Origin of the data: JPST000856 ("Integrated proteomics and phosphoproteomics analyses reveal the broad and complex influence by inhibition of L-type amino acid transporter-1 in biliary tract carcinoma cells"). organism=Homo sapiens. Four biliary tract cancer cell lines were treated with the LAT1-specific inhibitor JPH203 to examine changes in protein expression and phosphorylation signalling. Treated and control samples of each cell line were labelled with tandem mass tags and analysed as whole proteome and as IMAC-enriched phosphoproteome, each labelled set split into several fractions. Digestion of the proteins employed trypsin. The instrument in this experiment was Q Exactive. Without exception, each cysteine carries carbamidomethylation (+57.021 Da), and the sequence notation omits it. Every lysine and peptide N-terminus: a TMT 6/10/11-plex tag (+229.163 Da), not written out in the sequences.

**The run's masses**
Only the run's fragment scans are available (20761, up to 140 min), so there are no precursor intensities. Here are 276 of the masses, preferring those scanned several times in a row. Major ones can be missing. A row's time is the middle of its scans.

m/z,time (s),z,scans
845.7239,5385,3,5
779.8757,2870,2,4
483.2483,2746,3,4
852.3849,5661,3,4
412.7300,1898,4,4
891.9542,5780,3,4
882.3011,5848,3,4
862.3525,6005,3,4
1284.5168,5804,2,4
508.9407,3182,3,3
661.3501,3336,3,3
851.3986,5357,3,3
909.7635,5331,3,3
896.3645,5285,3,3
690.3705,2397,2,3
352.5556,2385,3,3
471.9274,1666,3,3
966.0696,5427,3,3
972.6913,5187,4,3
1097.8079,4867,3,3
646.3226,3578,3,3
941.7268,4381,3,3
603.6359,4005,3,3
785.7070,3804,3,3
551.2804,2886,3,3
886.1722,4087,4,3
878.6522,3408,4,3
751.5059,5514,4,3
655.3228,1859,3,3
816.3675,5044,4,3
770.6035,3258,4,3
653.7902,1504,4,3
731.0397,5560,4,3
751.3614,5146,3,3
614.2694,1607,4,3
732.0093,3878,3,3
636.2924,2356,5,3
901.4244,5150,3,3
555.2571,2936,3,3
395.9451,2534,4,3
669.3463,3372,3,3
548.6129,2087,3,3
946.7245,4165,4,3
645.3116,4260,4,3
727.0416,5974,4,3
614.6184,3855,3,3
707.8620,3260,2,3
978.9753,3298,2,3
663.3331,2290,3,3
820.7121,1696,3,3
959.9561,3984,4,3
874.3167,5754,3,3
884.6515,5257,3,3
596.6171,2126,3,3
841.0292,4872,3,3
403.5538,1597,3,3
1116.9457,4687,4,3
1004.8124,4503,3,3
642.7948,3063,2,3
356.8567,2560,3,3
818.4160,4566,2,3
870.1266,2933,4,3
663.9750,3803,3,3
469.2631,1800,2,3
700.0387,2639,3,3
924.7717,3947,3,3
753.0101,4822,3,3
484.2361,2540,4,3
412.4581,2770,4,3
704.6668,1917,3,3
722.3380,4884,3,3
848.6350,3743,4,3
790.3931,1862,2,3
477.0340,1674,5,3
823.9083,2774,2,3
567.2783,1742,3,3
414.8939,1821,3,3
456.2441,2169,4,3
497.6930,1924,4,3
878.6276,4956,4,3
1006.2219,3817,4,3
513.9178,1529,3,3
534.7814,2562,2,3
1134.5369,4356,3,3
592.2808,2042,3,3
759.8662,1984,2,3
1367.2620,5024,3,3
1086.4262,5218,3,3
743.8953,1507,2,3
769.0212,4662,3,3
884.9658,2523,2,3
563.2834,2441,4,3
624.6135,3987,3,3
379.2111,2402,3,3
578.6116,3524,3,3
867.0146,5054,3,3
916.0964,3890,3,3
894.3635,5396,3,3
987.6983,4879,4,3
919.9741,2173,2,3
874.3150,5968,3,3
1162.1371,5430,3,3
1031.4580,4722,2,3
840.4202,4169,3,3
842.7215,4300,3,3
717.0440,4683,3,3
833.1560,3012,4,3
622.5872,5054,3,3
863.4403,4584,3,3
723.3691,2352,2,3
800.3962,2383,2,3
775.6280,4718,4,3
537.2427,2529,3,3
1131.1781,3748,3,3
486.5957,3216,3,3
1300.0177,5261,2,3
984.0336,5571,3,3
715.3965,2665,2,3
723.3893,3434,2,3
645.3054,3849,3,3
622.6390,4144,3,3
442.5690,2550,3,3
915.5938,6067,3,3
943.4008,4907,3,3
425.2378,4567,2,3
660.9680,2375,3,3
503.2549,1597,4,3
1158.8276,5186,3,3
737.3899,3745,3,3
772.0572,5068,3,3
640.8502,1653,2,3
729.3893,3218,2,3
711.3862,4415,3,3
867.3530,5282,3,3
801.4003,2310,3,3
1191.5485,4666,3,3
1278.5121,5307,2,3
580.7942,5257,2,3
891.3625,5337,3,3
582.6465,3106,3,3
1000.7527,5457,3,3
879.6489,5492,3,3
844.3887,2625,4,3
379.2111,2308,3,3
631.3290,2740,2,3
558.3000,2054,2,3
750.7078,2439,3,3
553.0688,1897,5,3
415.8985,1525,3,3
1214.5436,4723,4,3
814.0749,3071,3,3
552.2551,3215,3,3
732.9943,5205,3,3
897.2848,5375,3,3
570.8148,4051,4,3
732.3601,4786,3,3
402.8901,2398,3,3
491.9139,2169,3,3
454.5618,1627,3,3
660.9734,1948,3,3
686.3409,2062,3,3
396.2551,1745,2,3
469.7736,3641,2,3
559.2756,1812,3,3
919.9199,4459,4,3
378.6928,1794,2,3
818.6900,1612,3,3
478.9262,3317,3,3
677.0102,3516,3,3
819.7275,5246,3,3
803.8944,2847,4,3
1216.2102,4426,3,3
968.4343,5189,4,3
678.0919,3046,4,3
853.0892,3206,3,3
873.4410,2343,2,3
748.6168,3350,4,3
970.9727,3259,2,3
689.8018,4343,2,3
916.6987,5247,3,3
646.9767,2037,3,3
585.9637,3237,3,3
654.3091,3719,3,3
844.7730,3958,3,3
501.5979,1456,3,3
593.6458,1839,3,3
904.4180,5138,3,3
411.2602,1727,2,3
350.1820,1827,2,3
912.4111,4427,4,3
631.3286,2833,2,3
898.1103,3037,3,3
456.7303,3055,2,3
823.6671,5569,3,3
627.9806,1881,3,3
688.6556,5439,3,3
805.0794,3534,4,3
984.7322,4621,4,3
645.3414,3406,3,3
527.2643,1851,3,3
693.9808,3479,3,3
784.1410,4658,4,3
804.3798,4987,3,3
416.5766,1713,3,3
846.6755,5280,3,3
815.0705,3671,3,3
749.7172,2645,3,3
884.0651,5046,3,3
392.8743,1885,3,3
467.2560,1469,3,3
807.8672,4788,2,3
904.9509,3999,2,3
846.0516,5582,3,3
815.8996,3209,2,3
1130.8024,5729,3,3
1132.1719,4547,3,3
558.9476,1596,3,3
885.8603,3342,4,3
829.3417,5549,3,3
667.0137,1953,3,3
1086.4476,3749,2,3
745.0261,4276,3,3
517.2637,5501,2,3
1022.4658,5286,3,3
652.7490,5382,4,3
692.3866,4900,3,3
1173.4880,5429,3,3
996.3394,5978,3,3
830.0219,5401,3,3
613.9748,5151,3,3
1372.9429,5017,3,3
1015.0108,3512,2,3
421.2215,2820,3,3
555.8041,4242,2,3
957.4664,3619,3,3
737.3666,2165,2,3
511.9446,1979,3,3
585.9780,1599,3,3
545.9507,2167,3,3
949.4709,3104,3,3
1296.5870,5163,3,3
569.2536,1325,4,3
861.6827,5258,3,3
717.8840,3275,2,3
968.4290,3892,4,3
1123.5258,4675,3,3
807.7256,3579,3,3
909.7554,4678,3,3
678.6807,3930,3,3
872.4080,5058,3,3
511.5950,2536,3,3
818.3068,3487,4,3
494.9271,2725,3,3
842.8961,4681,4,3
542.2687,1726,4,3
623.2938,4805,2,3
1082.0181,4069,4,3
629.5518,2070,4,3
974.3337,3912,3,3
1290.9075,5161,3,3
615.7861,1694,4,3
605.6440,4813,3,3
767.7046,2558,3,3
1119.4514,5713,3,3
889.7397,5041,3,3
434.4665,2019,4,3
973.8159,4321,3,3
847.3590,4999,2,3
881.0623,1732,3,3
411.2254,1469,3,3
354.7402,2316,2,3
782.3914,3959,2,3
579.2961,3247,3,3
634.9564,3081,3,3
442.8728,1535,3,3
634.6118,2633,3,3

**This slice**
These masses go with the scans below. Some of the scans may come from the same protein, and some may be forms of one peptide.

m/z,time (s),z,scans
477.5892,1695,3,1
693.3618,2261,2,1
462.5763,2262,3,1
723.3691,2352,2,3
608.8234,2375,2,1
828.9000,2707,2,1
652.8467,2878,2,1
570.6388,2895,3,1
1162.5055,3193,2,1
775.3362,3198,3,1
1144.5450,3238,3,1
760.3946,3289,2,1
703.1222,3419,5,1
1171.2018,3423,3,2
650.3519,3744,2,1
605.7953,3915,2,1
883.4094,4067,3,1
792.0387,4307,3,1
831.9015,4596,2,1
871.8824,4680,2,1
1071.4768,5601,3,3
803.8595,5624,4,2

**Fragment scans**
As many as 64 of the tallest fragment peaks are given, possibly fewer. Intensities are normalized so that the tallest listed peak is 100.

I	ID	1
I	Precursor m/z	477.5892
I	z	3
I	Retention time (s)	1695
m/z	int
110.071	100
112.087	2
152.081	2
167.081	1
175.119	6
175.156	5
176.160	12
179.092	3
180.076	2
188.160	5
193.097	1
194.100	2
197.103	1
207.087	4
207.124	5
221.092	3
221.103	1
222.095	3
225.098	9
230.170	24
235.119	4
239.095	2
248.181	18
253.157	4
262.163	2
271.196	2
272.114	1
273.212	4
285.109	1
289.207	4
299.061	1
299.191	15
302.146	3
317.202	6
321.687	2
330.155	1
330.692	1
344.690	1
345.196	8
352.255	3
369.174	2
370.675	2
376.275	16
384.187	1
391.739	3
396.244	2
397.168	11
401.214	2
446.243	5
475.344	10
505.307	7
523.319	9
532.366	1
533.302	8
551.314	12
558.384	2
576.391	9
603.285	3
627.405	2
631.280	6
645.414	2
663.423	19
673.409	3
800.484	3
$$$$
Best hit: S(ph)PHHSTVK
Confidence: 0.98
Alternatives: none found
Protein: Smad nuclear-interacting protein 1 (SNIP1, Q8TAD8)
Peak assignments:
y1	376.275
y2	475.344
y3	576.391
y4	663.423
y5	800.484
b1	397.168
b3	631.280
y3-H2O	558.384
y4-H2O	645.414
y5-H2O²⁺	391.739
b2-H3PO4	396.244
b3-H3PO4	533.302
a1	369.174
a3	603.285
int. HS-CO	197.103
int. HS-H2O	207.087
int. PH-CO	207.124
int. HS	225.098
int. PH	235.119
immonium H	110.071
tag ion	230.170

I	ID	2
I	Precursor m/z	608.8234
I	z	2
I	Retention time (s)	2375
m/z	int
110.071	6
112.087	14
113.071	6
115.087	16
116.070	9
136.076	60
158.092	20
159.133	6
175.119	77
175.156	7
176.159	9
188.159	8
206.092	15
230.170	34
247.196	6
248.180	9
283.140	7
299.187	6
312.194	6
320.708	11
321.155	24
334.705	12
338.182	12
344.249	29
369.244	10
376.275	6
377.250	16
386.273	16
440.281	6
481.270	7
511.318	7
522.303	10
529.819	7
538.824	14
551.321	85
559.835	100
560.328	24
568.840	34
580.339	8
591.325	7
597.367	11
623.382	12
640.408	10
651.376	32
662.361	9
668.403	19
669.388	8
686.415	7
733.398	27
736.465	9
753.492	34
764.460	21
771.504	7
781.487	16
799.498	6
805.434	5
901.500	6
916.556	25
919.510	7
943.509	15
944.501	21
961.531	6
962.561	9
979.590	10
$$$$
Best hit: RAAS(ph)AIYR
Confidence: 0.99
Alternatives: none found
Protein: Isoform 1 of RNA-binding protein Raly (RALY, Q9UKM9-2)
Peak assignments:
y1	175.119
y2	338.182
y4	522.303
b1	386.273
y1-NH3	158.092
y2-NH3	321.155
y5-H3PO4	591.325
y6-H3PO4	662.361
y7-H3PO4	733.398
b2-NH3	440.281
b3-NH3	511.318
b4-H3PO4	597.367
b4-H3PO4²⁺	299.187
b5-H3PO4	668.403
b5-H3PO4²⁺	334.705
b6-H3PO4	781.487
parent-H3PO4²⁺	559.835
immonium R-NH3	112.087
immonium Y	136.076
tag ion	230.170

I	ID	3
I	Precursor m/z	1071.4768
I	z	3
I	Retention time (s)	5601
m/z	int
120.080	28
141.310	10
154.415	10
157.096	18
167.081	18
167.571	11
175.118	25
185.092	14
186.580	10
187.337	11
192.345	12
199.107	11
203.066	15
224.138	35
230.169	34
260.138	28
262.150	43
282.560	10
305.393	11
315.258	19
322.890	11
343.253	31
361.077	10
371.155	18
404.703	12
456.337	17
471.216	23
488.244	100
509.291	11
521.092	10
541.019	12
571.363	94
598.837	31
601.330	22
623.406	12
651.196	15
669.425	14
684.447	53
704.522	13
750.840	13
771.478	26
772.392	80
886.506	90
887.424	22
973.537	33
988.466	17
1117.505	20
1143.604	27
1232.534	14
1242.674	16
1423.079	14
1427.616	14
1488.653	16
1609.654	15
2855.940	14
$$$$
Best hit: LLDLSDSTS(ph)VASFPS(ph)ADETDGNLPESR
Confidence: 0.35
Alternatives: LLDLSDSTS(ph)VAS(ph)FPSADETDGNLPESR (0.25); LLDLSDST(ph)SVASFPS(ph)ADETDGNLPESR (0.20); LLDLSDST(ph)SVAS(ph)FPSADETDGNLPESR (0.15)
The site of the modification is ambiguous.
Protein: Rho-associated protein kinase 1 (ROCK1, Q13464)
Peak assignments (best match):
y1	175.118
y2	262.150
y4	488.244
y5	601.330
y7	772.392
y8	887.424
y9	988.466
y10	1117.505
y11	1232.534
b1	343.253
b2	456.337
b3	571.363
b4	684.447
b5	771.478
b6	886.506
b7	973.537
y4-NH3	471.216
b9-H3PO4	1143.604
b10-H3PO4	1242.674
a1	315.258
int. SD	203.066
immonium F	120.080
tag ion	230.169

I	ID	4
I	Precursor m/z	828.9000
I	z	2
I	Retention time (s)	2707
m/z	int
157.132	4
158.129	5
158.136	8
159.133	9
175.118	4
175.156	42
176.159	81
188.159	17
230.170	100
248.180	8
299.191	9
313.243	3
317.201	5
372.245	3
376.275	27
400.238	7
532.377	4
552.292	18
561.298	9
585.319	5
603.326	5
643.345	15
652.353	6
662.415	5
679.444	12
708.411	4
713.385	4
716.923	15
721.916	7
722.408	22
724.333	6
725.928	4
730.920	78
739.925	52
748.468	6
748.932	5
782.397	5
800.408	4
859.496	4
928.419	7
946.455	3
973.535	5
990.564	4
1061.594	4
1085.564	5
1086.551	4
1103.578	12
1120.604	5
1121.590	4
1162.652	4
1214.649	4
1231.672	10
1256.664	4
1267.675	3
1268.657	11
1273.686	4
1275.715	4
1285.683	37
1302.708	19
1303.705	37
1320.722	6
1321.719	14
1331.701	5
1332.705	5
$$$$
Best hit: S(ph)TANQS(ph)FRK
Confidence: 0.55
Alternatives: ST(ph)ANQS(ph)FRK (0.30)
The site of the modification is ambiguous.
Protein: Rho-associated protein kinase 1 (ROCK1, Q13464)
Peak assignments (best match):
y1	376.275
y2	532.377
y3	679.444
y3-NH3	662.415
y4-H3PO4	748.468
y6-H3PO4	990.564
y7-H3PO4	1061.594
y8-H3PO4	1162.652
b2-H3PO4	400.238
b4-H3PO4	585.319
b5-H3PO4	713.385
tag ion	230.170

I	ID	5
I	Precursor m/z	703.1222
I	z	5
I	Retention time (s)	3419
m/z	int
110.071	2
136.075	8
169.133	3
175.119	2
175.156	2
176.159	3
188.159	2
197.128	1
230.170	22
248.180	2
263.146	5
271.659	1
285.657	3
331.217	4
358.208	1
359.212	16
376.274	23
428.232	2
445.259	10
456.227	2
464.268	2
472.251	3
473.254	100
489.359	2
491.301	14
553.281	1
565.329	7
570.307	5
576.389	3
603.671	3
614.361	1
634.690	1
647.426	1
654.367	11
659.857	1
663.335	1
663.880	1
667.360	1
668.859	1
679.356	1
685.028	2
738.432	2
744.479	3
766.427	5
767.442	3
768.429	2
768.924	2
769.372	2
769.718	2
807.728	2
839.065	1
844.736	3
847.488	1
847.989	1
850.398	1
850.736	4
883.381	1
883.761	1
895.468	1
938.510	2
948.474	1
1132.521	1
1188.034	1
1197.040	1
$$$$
Best hit: ENPPVEDS(ph)S(ph)DEDDKRNQGNLYDK
Confidence: 0.99
Alternatives: none found
Protein: Dolichyl-diphosphooligosaccharide--protein glycosyltransferase subunit STT3B (STT3B, Q8TCJ2)
Peak assignments:
y1	376.274
y2	491.301
y3	654.367
y4	767.442
y6	938.510
y9²⁺	668.859
y10²⁺	847.488
y10³⁺	565.329
y11³⁺	603.671
y13³⁺	685.028
b1	359.212
b2	473.254
b3	570.307
b4	667.360
b5	766.427
b6	895.468
y9-H2O²⁺	659.857
b2-NH3	456.227
b3-NH3	553.281
a1	331.217
a2	445.259
a5	738.432
int. PV-CO	169.133
int. PV	197.128
immonium Y	136.075
tag ion	230.170
y10²⁺ M+1	847.989

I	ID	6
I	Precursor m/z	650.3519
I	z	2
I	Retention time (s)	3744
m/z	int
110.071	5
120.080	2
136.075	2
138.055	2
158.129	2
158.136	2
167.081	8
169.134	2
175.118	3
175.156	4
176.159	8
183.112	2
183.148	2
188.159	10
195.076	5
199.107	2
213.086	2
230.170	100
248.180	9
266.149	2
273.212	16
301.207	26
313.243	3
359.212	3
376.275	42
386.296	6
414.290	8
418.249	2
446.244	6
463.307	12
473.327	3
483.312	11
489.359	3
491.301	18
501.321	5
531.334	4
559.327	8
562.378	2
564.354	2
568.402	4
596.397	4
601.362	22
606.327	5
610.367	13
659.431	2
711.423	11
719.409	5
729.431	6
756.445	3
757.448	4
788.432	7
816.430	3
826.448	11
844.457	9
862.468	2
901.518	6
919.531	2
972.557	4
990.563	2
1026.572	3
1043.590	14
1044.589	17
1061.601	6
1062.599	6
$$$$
Best hit: ALS(ph)LDDK
Confidence: 0.99
Alternatives: none found
Protein: Phosphatidylinositol polyphosphate 5-phosphatase type IV (INPP5E, Q9NRR6)
Peak assignments:
y1	376.275
y2	491.301
y3	606.327
y4	719.409
b1	301.207
b2	414.290
y5-H3PO4	788.432
y6-H3PO4	901.518
b3-H3PO4	483.312
b4-H3PO4	596.397
b5-H3PO4	711.423
b6-H3PO4	826.448
a1	273.212
a2	386.296
parent-H3PO4²⁺	601.362
tag ion	230.170

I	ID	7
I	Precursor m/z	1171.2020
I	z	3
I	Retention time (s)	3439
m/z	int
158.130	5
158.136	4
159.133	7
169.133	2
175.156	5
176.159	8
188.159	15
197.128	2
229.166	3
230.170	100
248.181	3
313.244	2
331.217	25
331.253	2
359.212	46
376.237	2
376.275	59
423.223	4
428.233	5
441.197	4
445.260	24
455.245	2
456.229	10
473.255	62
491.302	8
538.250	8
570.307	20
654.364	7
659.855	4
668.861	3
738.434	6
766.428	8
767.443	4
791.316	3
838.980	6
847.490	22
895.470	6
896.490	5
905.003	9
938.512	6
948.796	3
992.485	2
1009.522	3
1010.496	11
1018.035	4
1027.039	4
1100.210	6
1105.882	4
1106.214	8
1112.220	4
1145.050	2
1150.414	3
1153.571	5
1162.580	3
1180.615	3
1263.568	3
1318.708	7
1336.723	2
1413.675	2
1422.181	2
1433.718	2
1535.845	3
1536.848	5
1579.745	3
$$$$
Same neutral mass as scan 5, in a different charge state and at about the same time. Recurring here: scan 5's b6, y1, y2, y3, y4, y6, y9²⁺ and y10²⁺.
Best hit: ENPPVEDS(ph)S(ph)DEDDKRNQGNLYDK
Confidence: 0.99
Alternatives: none found
Protein: Dolichyl-diphosphooligosaccharide--protein glycosyltransferase subunit STT3B (STT3B, Q8TCJ2)
Peak assignments:
y1	376.275
y2	491.302
y3	654.364
y4	767.443
y6	938.512
y8	1180.615
y9	1336.723
y9²⁺	668.861
y10²⁺	847.490
y11²⁺	905.003
y13²⁺	1027.039
b1	359.212
b2	473.255
b3	570.307
b5	766.428
b6	895.470
b7	1010.496
y9-H2O	1318.708
y9-H2O²⁺	659.855
y10-NH3²⁺	838.980
y11-NH3²⁺	896.490
y13-H2O²⁺	1018.035
b2-H2O	455.245
b2-NH3	456.229
b7-H2O	992.485
a1	331.217
a2	445.260
a5	738.434
int. PV-CO	169.133
int. PV	197.128
int. PPVE	423.223
int. PVED	441.197
int. PPVED	538.250
tag ion	230.170

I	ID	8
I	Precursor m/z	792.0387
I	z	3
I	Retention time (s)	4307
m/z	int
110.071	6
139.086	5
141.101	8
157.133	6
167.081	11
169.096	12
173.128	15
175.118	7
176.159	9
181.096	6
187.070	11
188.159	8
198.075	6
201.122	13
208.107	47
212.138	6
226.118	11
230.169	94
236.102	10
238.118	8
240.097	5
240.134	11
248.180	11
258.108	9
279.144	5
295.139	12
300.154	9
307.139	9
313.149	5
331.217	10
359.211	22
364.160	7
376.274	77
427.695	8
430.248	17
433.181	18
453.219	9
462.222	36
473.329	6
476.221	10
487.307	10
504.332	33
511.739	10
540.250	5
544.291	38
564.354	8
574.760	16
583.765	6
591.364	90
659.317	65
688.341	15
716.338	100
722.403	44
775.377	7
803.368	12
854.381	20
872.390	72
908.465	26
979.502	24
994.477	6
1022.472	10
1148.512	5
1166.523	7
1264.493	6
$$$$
Best hit: EANN(deam)GS(ph)SPAGSLADAMSQK
Confidence: 0.90
Alternatives: none found
Protein: Signal transducer and activator of transcription 5B (STAT5B, P51692)
Peak assignments:
y1	376.274
y2	504.332
y3	591.364
y4	722.403
y6	908.465
y7	979.502
b1	359.211
b2	430.248
b3	544.291
b4	659.317
b5	716.338
y2-NH3	487.307
b7-H3PO4	872.390
b11-H2O	1264.493
a1	331.217
a5	688.341
int. PA-CO	141.101
int. PA	169.096
int. SL-CO	173.128
int. AD	187.070
int. SL	201.122
int. PAG	226.118
int. ADA	258.108
int. LAD	300.154
int. SPAG	313.149
tag ion	230.169

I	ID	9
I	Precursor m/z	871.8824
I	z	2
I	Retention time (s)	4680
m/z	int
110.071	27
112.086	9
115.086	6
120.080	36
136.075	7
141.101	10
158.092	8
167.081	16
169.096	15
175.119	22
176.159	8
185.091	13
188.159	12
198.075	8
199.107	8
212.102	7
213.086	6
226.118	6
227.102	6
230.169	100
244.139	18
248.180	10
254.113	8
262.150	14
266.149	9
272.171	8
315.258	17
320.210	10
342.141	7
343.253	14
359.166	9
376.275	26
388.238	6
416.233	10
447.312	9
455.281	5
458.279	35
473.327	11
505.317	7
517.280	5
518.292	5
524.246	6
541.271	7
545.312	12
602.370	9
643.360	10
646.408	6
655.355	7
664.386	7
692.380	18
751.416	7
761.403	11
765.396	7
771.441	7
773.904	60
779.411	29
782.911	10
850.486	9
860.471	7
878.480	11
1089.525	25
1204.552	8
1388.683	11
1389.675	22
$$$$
Best hit: IDSFSVQS(ph)LDS(ph)R
Confidence: 0.99
Alternatives: none found
Protein: TATA element modulatory factor (TMF1, P82094)
Peak assignments:
y1	175.119
b1	343.253
b2	458.279
b3	545.312
b4	692.380
b5	779.411
b6	878.480
y1-NH3	158.092
y2-H3PO4	244.139
y3-H3PO4	359.166
b5-H2O	761.403
b6-H2O	860.471
a1	315.258
a4	664.386
a5	751.416
a6	850.486
immonium R-NH3	112.086
immonium F	120.080
tag ion	230.169

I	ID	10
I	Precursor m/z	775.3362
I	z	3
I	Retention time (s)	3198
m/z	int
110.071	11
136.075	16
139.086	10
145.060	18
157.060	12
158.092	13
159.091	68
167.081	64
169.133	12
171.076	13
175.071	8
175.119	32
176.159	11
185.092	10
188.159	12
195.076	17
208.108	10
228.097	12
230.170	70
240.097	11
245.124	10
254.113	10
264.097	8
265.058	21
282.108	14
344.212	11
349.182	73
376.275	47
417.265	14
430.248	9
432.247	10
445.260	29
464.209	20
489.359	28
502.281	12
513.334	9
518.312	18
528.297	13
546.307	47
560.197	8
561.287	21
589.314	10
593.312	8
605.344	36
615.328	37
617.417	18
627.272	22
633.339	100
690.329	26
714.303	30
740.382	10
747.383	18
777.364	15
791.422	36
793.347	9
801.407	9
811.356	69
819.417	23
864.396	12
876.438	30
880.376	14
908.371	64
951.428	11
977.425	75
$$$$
Best hit: GGTTSWGTSGQPS(ph)PSYDSSR
Confidence: 0.98
Alternatives: none found
Protein: Transcription factor 12 (TCF12, Q99081)
Peak assignments:
y1	175.119
y3	349.182
y4	464.209
y5	627.272
y6	714.303
y7	811.356
b2	344.212
b3	445.260
b4	546.307
b5	633.339
b6	819.417
b7	876.438
y1-NH3	158.092
y2-NH3	245.124
y7-H2O	793.347
y8-H3PO4	880.376
y9-H3PO4	977.425
b4-H2O	528.297
b5-H2O	615.328
b6-H2O	801.407
a3	417.265
a4	518.312
a5	605.344
a6	791.422
int. SG	145.060
int. SS-H2O	157.060
int. PS-H2O	167.081
int. SS	175.071
int. PS	185.092
int. PS(ph)	265.058
immonium Y	136.075
immonium W	159.091
tag ion	230.170

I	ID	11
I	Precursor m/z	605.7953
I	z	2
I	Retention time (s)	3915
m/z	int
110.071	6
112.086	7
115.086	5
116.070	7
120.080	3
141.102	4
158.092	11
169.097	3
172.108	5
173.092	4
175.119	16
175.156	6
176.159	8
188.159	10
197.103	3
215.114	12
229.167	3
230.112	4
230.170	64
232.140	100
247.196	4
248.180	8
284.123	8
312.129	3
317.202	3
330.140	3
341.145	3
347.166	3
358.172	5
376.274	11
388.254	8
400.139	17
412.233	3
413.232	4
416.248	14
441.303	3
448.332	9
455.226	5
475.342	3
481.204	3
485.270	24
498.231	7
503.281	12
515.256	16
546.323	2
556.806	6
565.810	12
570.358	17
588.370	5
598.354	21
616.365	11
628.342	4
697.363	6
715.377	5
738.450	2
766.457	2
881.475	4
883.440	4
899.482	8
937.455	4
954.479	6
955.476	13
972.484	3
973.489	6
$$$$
Best hit: WS(ph)IPADGR
Confidence: 0.99
Alternatives: none found
Protein: GTP-binding protein GEM (GEM, P55040)
Peak assignments:
y1	175.119
y2	232.140
y3	347.166
y5	515.256
y6	628.342
b1	416.248
y1-NH3	158.092
y2-NH3	215.114
y3-NH3	330.140
y5-NH3	498.231
y7-H3PO4	697.363
b2-H3PO4	485.270
b3-H3PO4	598.354
b6-H3PO4	881.475
a1	388.254
parent-H3PO4²⁺	556.806
int. PA-CO	141.102
int. PA	169.097
int. PAD	284.123
int. PADG	341.145
immonium R-NH3	112.086
tag ion	230.170

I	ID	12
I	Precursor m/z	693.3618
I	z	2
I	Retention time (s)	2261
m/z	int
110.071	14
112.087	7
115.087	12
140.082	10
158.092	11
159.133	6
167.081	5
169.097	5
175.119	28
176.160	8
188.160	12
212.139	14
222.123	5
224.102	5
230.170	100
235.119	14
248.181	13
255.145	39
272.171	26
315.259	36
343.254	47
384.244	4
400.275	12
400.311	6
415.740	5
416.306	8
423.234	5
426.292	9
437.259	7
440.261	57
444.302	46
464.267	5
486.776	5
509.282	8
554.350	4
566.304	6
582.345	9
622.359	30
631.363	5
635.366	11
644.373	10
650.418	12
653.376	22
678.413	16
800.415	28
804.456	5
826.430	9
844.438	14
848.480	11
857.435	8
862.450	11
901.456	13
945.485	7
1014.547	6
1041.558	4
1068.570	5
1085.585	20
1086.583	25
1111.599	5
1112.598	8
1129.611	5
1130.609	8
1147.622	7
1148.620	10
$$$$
Best hit: ITPHTS(ph)PAPR
Confidence: 0.85
Alternatives: ITPHT(ph)SPAPR (0.10)
The site of the modification is ambiguous.
Protein: PAN2-PAN3 deadenylation complex subunit PAN3 (PAN3, Q58A45)
Peak assignments (best match):
y1	175.119
y2	272.171
y4	440.261
b1	343.254
b2	444.302
b4	678.413
y1-NH3	158.092
y2-NH3	255.145
y4-NH3	423.234
y5-H3PO4	509.282
y8-H3PO4	844.438
y9-H3PO4	945.485
b2-H2O	426.292
b6-H3PO4	848.480
a1	315.259
a2	416.306
a4	650.418
parent-H3PO4²⁺	644.373
int. PA	169.097
int. PH	235.119
immonium H	110.071
immonium R-NH3	112.087
tag ion	230.170

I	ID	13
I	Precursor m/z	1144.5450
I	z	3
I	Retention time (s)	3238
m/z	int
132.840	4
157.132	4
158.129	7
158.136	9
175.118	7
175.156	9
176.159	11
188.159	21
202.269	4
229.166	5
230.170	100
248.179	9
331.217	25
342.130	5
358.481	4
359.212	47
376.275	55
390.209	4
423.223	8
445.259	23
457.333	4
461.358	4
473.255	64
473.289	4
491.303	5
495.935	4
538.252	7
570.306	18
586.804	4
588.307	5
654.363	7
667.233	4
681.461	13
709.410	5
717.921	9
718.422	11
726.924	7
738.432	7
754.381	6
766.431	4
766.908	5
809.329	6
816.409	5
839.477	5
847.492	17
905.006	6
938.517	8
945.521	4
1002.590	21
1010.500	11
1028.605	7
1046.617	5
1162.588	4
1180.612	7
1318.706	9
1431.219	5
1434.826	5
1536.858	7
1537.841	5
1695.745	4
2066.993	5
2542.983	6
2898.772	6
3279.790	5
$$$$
Relative to scan 5, this peptide measures about 79.96 Da lighter. Recurring here: that scan's b2, b3, b5, y1, y2, y3, y6 and y10²⁺.
Best hit: ENPPVEDSS(ph)DEDDKRNQGNLYDK
Confidence: 0.50
Alternatives: ENPPVEDS(ph)SDEDDKRNQGNLYDK (0.45)
The site of the modification is ambiguous.
Protein: Dolichyl-diphosphooligosaccharide--protein glycosyltransferase subunit STT3B (STT3B, Q8TCJ2)
Peak assignments (best match):
y1	376.275
y2	491.303
y3	654.363
y6	938.517
y8	1180.612
y10²⁺	847.492
y11²⁺	905.006
b1	359.212
b2	473.255
b3	570.306
b5	766.431
b7	1010.500
y2-H2O	473.289
y9-H2O	1318.706
a1	331.217
a2	445.259
a5	738.432
int. PPVE	423.223
int. PPVED	538.252
tag ion	230.170

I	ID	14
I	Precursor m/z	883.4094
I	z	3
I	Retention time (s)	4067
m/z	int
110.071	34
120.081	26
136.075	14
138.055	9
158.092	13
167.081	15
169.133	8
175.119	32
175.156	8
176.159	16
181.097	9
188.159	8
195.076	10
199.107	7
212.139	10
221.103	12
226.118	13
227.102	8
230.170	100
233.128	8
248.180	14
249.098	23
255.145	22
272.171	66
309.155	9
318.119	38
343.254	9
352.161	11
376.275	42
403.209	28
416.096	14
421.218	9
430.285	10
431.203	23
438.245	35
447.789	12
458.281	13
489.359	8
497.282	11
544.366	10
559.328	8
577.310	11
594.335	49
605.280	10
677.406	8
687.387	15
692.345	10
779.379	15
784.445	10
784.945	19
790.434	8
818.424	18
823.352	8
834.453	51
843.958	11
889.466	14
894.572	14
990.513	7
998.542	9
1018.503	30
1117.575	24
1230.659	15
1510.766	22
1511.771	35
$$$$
Best hit: TTMESIS(ph)NTSTQS(ph)LTAETK
Confidence: 0.10
Alternatives: TTMESIS(ph)NTS(ph)TQSLTAETK (0.10); TTMESIS(ph)NT(ph)STQSLTAETK (0.05); TTMESIS(ph)NTST(ph)QSLTAETK (0.05)
The site of the modification is ambiguous.
Protein: TATA element modulatory factor (TMF1, P82094), if the peptide is right
Peak assignments (best match):
y1	376.275
y4	677.406
b4	692.345
b5	779.379
tag ion	230.170

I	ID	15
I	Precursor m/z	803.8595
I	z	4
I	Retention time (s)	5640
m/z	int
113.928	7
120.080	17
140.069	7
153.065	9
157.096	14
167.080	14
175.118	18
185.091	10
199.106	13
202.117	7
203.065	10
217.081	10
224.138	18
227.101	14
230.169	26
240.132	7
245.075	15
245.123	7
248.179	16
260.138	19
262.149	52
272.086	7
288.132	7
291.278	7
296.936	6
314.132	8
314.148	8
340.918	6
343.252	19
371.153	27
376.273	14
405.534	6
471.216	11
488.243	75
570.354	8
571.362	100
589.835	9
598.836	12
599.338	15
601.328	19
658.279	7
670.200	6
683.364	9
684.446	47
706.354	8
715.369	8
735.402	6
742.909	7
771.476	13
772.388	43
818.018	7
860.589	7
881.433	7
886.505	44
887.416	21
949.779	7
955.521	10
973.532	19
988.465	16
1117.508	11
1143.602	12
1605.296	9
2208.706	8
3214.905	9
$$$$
Best hit: LLDLSDSTS(ph)VAS(ph)FPSADETDGNLPESR
Confidence: 0.30
Alternatives: LLDLSDSTS(ph)VASFPS(ph)ADETDGNLPESR (0.25); LLDLSDST(ph)SVAS(ph)FPSADETDGNLPESR (0.15); LLDLSDST(ph)SVASFPS(ph)ADETDGNLPESR (0.15)
The site of the modification is ambiguous.
Protein: Rho-associated protein kinase 1 (ROCK1, Q13464)
Peak assignments (best match):
y1	175.118
y2	262.149
y4	488.243
y5	601.328
y6	715.369
y7	772.388
y8	887.416
y9	988.465
y10	1117.508
b1	343.252
b3	571.362
b4	684.446
b5	771.476
b6	886.505
b7	973.532
y2-NH3	245.123
y4-NH3	471.216
b7-H2O	955.521
b9-H3PO4	1143.602
int. PS-CO	157.096
int. PS-H2O	167.080
int. PS	185.091
int. PE-CO	199.106
int. SD	203.065
int. TD	217.081
int. PE	227.101
int. DE	245.075
int. PES	314.132
int. PSAD	371.153
immonium F	120.080
tag ion	230.169

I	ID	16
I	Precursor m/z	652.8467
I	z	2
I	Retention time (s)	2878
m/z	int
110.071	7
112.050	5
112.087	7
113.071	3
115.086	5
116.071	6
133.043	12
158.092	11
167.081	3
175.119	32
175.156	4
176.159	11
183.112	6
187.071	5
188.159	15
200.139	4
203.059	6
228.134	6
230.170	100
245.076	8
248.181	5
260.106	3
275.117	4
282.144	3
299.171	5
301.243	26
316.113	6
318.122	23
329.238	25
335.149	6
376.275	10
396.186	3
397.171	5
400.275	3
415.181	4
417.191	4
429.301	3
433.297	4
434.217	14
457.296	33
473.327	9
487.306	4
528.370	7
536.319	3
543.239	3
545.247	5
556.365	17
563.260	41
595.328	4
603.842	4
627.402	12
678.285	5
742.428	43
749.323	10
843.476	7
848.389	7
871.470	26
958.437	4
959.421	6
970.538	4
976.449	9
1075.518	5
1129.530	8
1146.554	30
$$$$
Best hit: VQVADEVCR
Confidence: 0.99
Alternatives: none found
Protein: Destrin (DSTN, P60981)
Peak assignments:
y1	175.119
y2	335.149
y3	434.217
y4	563.260
y5	678.285
y6	749.323
y7	848.389
y8	976.449
b1	329.238
b2	457.296
b3	556.365
b4	627.402
b5	742.428
b6	871.470
b7	970.538
y1-NH3	158.092
y2-NH3	318.122
y3-NH3	417.191
y4-H2O	545.247
y8-H2O	958.437
y8-NH3	959.421
a1	301.243
a2	429.301
a3	528.370
a6	843.476
int. AD	187.071
int. QV-CO	200.139
int. QV	228.134
int. DE	245.076
int. VC	260.106
int. QVA	299.171
int. ADE	316.113
int. VADE	415.181
immonium R-NH3	112.087
immonium C(cam)	133.043
tag ion	230.170

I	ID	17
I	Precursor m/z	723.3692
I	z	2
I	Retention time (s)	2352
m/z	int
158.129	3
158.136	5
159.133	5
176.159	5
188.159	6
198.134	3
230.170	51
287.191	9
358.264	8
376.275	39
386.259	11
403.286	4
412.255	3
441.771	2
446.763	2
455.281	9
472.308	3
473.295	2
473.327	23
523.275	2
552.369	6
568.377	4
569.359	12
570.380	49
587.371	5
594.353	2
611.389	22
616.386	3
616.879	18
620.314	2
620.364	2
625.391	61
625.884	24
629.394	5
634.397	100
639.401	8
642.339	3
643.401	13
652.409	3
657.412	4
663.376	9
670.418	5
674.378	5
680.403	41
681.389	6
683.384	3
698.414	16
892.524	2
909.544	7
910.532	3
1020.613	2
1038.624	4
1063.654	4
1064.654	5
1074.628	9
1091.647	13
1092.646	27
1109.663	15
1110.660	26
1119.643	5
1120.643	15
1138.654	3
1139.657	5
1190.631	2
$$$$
Best hit: GVS(ph)RS(ph)PPK
Confidence: 0.99
Alternatives: none found
Protein: Smad nuclear-interacting protein 1 (SNIP1, Q8TAD8)
Peak assignments:
y1	376.275
y2	473.327
y3	570.380
b1	287.191
b2	386.259
y3-H2O	552.369
y4-H3PO4	639.401
b3-H3PO4	455.281
a2	358.264
parent-H3PO4²⁺	674.378
tag ion	230.170

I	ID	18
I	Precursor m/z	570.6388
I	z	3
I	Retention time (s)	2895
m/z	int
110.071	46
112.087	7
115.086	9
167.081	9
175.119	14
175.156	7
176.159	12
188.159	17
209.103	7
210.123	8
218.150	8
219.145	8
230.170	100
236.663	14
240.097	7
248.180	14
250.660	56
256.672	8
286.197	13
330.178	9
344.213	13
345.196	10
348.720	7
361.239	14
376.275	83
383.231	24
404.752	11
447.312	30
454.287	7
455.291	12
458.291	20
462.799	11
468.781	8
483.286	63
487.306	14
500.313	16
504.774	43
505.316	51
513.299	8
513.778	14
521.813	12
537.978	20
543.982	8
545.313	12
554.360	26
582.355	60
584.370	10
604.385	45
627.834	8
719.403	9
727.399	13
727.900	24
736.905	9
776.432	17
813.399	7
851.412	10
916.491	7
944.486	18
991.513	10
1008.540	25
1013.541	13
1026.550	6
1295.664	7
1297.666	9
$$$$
Best hit: NRVPS(ph)AGDVEK
Confidence: 0.99
Alternatives: none found
Protein: Mitochondrial import receptor subunit TOM34 (TOMM34, Q15785)
Peak assignments:
y1	376.275
y2	505.316
y3	604.385
y5	776.432
b1	344.213
b2	500.313
b2²⁺	250.660
b4²⁺	348.720
y2-H2O	487.306
y7-H3PO4	916.491
y8-H3PO4	1013.541
b2-NH3	483.286
b3-NH3	582.355
b5-H3PO4²⁺	383.231
b8-H3PO4	1008.540
b8-H3PO4²⁺	504.774
parent-H3PO4³⁺	537.978
immonium R-NH3	112.087
tag ion	230.170

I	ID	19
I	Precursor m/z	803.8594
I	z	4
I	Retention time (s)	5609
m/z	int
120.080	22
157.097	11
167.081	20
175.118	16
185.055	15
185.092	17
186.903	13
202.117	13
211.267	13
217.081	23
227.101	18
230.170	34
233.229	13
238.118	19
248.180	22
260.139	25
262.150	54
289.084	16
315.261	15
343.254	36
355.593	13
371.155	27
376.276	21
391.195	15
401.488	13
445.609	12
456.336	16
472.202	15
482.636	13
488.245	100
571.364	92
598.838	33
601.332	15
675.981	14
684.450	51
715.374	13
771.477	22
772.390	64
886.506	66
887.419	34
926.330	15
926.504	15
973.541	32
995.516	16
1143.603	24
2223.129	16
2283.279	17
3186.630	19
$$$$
Best hit: LLDLSDSTS(ph)VAS(ph)FPSADETDGNLPESR
Confidence: 0.15
Alternatives: LLDLSDSTS(ph)VASFPS(ph)ADETDGNLPESR (0.15); LLDLSDST(ph)SVAS(ph)FPSADETDGNLPESR (0.10); LLDLSDST(ph)SVASFPS(ph)ADETDGNLPESR (0.10)
The site of the modification is ambiguous.
Protein: Rho-associated protein kinase 1 (ROCK1, Q13464), if the peptide is right
Peak assignments (best match):
y1	175.118
y2	262.150
y3	391.195
y4	488.245
y5	601.332
y6	715.374
y7	772.390
y8	887.419
b1	343.254
b2	456.336
b3	571.364
b4	684.450
b5	771.477
b6	886.506
b7	973.541
b9-H3PO4	1143.603
a1	315.261
int. PS-CO	157.097
int. PS-H2O	167.081
int. PS	185.092
int. TD	217.081
int. PE	227.101
int. PSAD	371.155
immonium F	120.080
tag ion	230.170

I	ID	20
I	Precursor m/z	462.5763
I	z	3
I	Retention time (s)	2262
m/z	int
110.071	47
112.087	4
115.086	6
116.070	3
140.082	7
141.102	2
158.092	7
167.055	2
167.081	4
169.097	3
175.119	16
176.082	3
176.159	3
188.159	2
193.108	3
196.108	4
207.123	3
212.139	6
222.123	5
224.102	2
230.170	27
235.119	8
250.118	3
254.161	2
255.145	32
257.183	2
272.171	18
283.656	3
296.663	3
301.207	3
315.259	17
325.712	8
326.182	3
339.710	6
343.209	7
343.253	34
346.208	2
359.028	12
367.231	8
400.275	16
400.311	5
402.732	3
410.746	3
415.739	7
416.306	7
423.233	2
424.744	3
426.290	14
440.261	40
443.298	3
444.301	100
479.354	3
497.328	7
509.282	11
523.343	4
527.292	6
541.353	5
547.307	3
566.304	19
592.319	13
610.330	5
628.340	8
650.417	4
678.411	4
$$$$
The same neutral mass as scan 12, in a different charge state and at about the same time. A modification may sit on another residue here, which would move the fragments between the two sites. Shared peaks include that scan's b1, b2, b4, y1, y2 and y4.
Best hit: ITPHT(ph)SPAPR
Confidence: 0.90
Alternatives: ITPHTS(ph)PAPR (0.05)
The site of the modification is ambiguous.
Protein: PAN2-PAN3 deadenylation complex subunit PAN3 (PAN3, Q58A45)
Peak assignments (best match):
y1	175.119
y2	272.171
y3	343.209
y4	440.261
y5	527.292
b1	343.253
b2	444.301
b3	541.353
b4	678.411
b4²⁺	339.710
y1-NH3	158.092
y2-H2O	254.161
y2-NH3	255.145
y3-NH3	326.182
y4-NH3	423.233
y5-H2O	509.282
y6-H3PO4	610.330
b2-H2O	426.290
b3-H2O	523.343
b6-H3PO4²⁺	424.744
a1	315.259
a2	416.306
a4	650.417
int. PA-CO	141.102
int. PA	169.097
int. PH-CO	207.123
int. PH	235.119
immonium H	110.071
immonium R-NH3	112.087
tag ion	230.170

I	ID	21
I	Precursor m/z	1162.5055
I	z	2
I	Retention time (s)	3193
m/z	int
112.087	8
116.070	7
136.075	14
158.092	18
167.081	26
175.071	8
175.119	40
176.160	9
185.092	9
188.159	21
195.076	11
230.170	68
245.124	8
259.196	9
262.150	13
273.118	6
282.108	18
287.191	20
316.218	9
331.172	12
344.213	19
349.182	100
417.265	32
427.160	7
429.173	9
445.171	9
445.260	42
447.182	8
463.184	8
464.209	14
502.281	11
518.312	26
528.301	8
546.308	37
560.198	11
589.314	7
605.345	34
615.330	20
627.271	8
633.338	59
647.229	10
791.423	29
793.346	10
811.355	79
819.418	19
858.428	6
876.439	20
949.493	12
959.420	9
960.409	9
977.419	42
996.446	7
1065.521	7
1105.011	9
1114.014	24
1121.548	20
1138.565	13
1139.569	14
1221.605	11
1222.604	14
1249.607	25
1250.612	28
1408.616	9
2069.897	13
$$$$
The same neutral mass as scan 10, in a different charge state and at about the same time. The peaks in common include scan 10's b5, b6, b7, y1, y3, y4, y5 and y7.
Best hit: GGTTSWGTSGQPS(ph)PSYDSSR
Confidence: 0.98
Alternatives: none found
Protein: Transcription factor 12 (TCF12, Q99081)
Peak assignments:
y1	175.119
y2	262.150
y3	349.182
y4	464.209
y5	627.271
y7	811.355
b1	287.191
b2	344.213
b3	445.260
b4	546.308
b5	633.338
b6	819.418
b7	876.439
b10	1121.548
b11	1249.607
y1-NH3	158.092
y2-NH3	245.124
y3-H2O	331.172
y4-NH3	447.182
y7-H2O	793.346
b4-H2O	528.301
b5-H2O	615.330
b7-H2O	858.428
a1	259.196
a2	316.218
a3	417.265
a4	518.312
a5	605.345
a6	791.423
a11	1221.605
int. PS-H2O	167.081
int. SS	175.071
int. PS	185.092
int. SGQ	273.118
int. PSYD	463.184
immonium R-NH3	112.087
immonium Y	136.075
tag ion	230.170
a11 M+1	1222.604
b11 M+1	1250.612

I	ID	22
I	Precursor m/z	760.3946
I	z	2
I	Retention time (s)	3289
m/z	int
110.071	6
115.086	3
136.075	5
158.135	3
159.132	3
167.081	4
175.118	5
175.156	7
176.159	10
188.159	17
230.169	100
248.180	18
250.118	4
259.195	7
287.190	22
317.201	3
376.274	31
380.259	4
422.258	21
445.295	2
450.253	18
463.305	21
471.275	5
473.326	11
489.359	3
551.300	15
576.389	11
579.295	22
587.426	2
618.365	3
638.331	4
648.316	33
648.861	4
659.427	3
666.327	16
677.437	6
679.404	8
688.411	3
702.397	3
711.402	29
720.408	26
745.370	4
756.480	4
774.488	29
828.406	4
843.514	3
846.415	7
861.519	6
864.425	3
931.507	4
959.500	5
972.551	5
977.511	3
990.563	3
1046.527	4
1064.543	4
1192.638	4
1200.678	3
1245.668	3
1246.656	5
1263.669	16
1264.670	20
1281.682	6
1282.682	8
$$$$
Best hit: GYES(ph)PTLSK
Confidence: 0.98
Alternatives: none found
Protein: Very large A-kinase anchor protein (CRYBG3, Q68DQ2)
Peak assignments:
y1	376.274
y2	463.305
y3	576.389
y4	677.437
y5	774.488
b1	287.190
b2	450.253
b3	579.295
y2-H2O	445.295
y4-H2O	659.427
y5-H2O	756.480
y6-H3PO4	843.514
y7-H3PO4	972.551
b4-H3PO4	648.316
b5-H3PO4	745.370
b6-H3PO4	846.415
b7-H3PO4	959.500
b8-H3PO4	1046.527
a1	259.195
a2	422.258
a3	551.300
parent-H3PO4²⁺	711.402
immonium Y	136.075
tag ion	230.169

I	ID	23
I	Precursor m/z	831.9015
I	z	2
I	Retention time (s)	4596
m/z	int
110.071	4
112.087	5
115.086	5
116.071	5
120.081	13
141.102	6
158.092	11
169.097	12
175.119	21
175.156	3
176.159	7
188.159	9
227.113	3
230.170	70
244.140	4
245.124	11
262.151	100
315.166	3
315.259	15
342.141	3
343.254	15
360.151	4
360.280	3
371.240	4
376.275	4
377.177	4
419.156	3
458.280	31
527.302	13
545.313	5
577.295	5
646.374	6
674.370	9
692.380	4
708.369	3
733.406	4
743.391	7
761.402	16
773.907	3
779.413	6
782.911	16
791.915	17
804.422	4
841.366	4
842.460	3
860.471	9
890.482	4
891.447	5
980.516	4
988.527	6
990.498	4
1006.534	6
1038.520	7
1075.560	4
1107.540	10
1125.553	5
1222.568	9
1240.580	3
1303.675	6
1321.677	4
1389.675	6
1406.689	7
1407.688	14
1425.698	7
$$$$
Compared with scan 9, this peptide measures about 79.96 Da lighter. Recurring here: scan 9's b1, b2 and y1.
Best hit: IDS(ph)FSVQSLDSR
Confidence: 0.95
Alternatives: none found
Protein: TATA element modulatory factor (TMF1, P82094)
Peak assignments:
y1	175.119
y2	262.151
y3	377.177
y5	577.295
y7	804.422
y8	891.447
y9	1038.520
b1	343.254
b2	458.280
y1-NH3	158.092
y2-H2O	244.140
y2-NH3	245.124
y3-NH3	360.151
y10-H3PO4	1107.540
y11-H3PO4	1222.568
b3-H3PO4	527.302
b4-H3PO4	674.370
b5-H3PO4	761.402
b5-H2O	841.366
b6-H3PO4	860.471
b7-H3PO4	988.527
b8-H3PO4	1075.560
b10-H3PO4	1303.675
a1	315.259
parent-H3PO4²⁺	782.911
int. SVQ	315.166
immonium R-NH3	112.087
immonium F	120.081
tag ion	230.170

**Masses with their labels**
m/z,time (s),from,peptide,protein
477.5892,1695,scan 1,S(ph)PHHSTVK,SNIP1
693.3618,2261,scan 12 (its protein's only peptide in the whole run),ITPHTS(ph)PAPR (site uncertain),PAN3 (rests on one peptide)
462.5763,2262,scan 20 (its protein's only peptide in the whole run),ITPHT(ph)SPAPR (site uncertain),PAN3 (rests on one peptide)
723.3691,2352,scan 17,GVS(ph)RS(ph)PPK,SNIP1
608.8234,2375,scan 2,RAAS(ph)AIYR,RALY
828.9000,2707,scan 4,S(ph)TANQS(ph)FRK (site uncertain),ROCK1
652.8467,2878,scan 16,VQVADEVCR,DSTN
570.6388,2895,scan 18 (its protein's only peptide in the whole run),NRVPS(ph)AGDVEK,TOMM34 (rests on one peptide)
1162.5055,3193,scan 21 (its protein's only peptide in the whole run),GGTTSWGTSGQPS(ph)PSYDSSR,TCF12 (rests on one peptide)
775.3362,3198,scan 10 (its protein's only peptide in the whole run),GGTTSWGTSGQPS(ph)PSYDSSR,TCF12 (rests on one peptide)
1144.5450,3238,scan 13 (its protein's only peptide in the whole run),ENPPVEDSS(ph)DEDDKRNQGNLYDK (site uncertain),STT3B (rests on one peptide)
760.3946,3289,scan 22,GYES(ph)PTLSK,CRYBG3
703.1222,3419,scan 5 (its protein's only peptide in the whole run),ENPPVEDS(ph)S(ph)DEDDKRNQGNLYDK,STT3B (rests on one peptide)
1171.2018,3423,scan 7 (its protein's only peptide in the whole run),ENPPVEDS(ph)S(ph)DEDDKRNQGNLYDK,STT3B (rests on one peptide)
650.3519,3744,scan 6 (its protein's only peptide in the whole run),ALS(ph)LDDK,INPP5E (rests on one peptide)
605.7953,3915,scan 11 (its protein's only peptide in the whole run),WS(ph)IPADGR,GEM (rests on one peptide)
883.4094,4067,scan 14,TTMESIS(ph)NTSTQS(ph)LTAETK (only a guess),"TMF1, if the peptide is right"
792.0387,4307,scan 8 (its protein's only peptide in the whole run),EANN(deam)GS(ph)SPAGSLADAMSQK,STAT5B (rests on one peptide)
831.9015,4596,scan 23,IDS(ph)FSVQSLDSR,TMF1
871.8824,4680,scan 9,IDSFSVQS(ph)LDS(ph)R,TMF1
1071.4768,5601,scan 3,LLDLSDSTS(ph)VASFPS(ph)ADETDGNLPESR (site uncertain),ROCK1
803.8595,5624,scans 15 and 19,LLDLSDSTS(ph)VAS(ph)FPSADETDGNLPESR (site uncertain),ROCK1

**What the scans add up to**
- Scans 1 and 17: 2 peptides of Smad nuclear-interacting protein 1 (SNIP1, Q8TAD8). These scans cover residues 72-79 and 99-106 of its 396 residues.
- Scans 3, 4 and 15: 2 peptides of Rho-associated protein kinase 1 (ROCK1, Q13464). These scans cover residues 1094-1120 and 1336-1344 of its 1354 residues. Scan 19 may belong here too.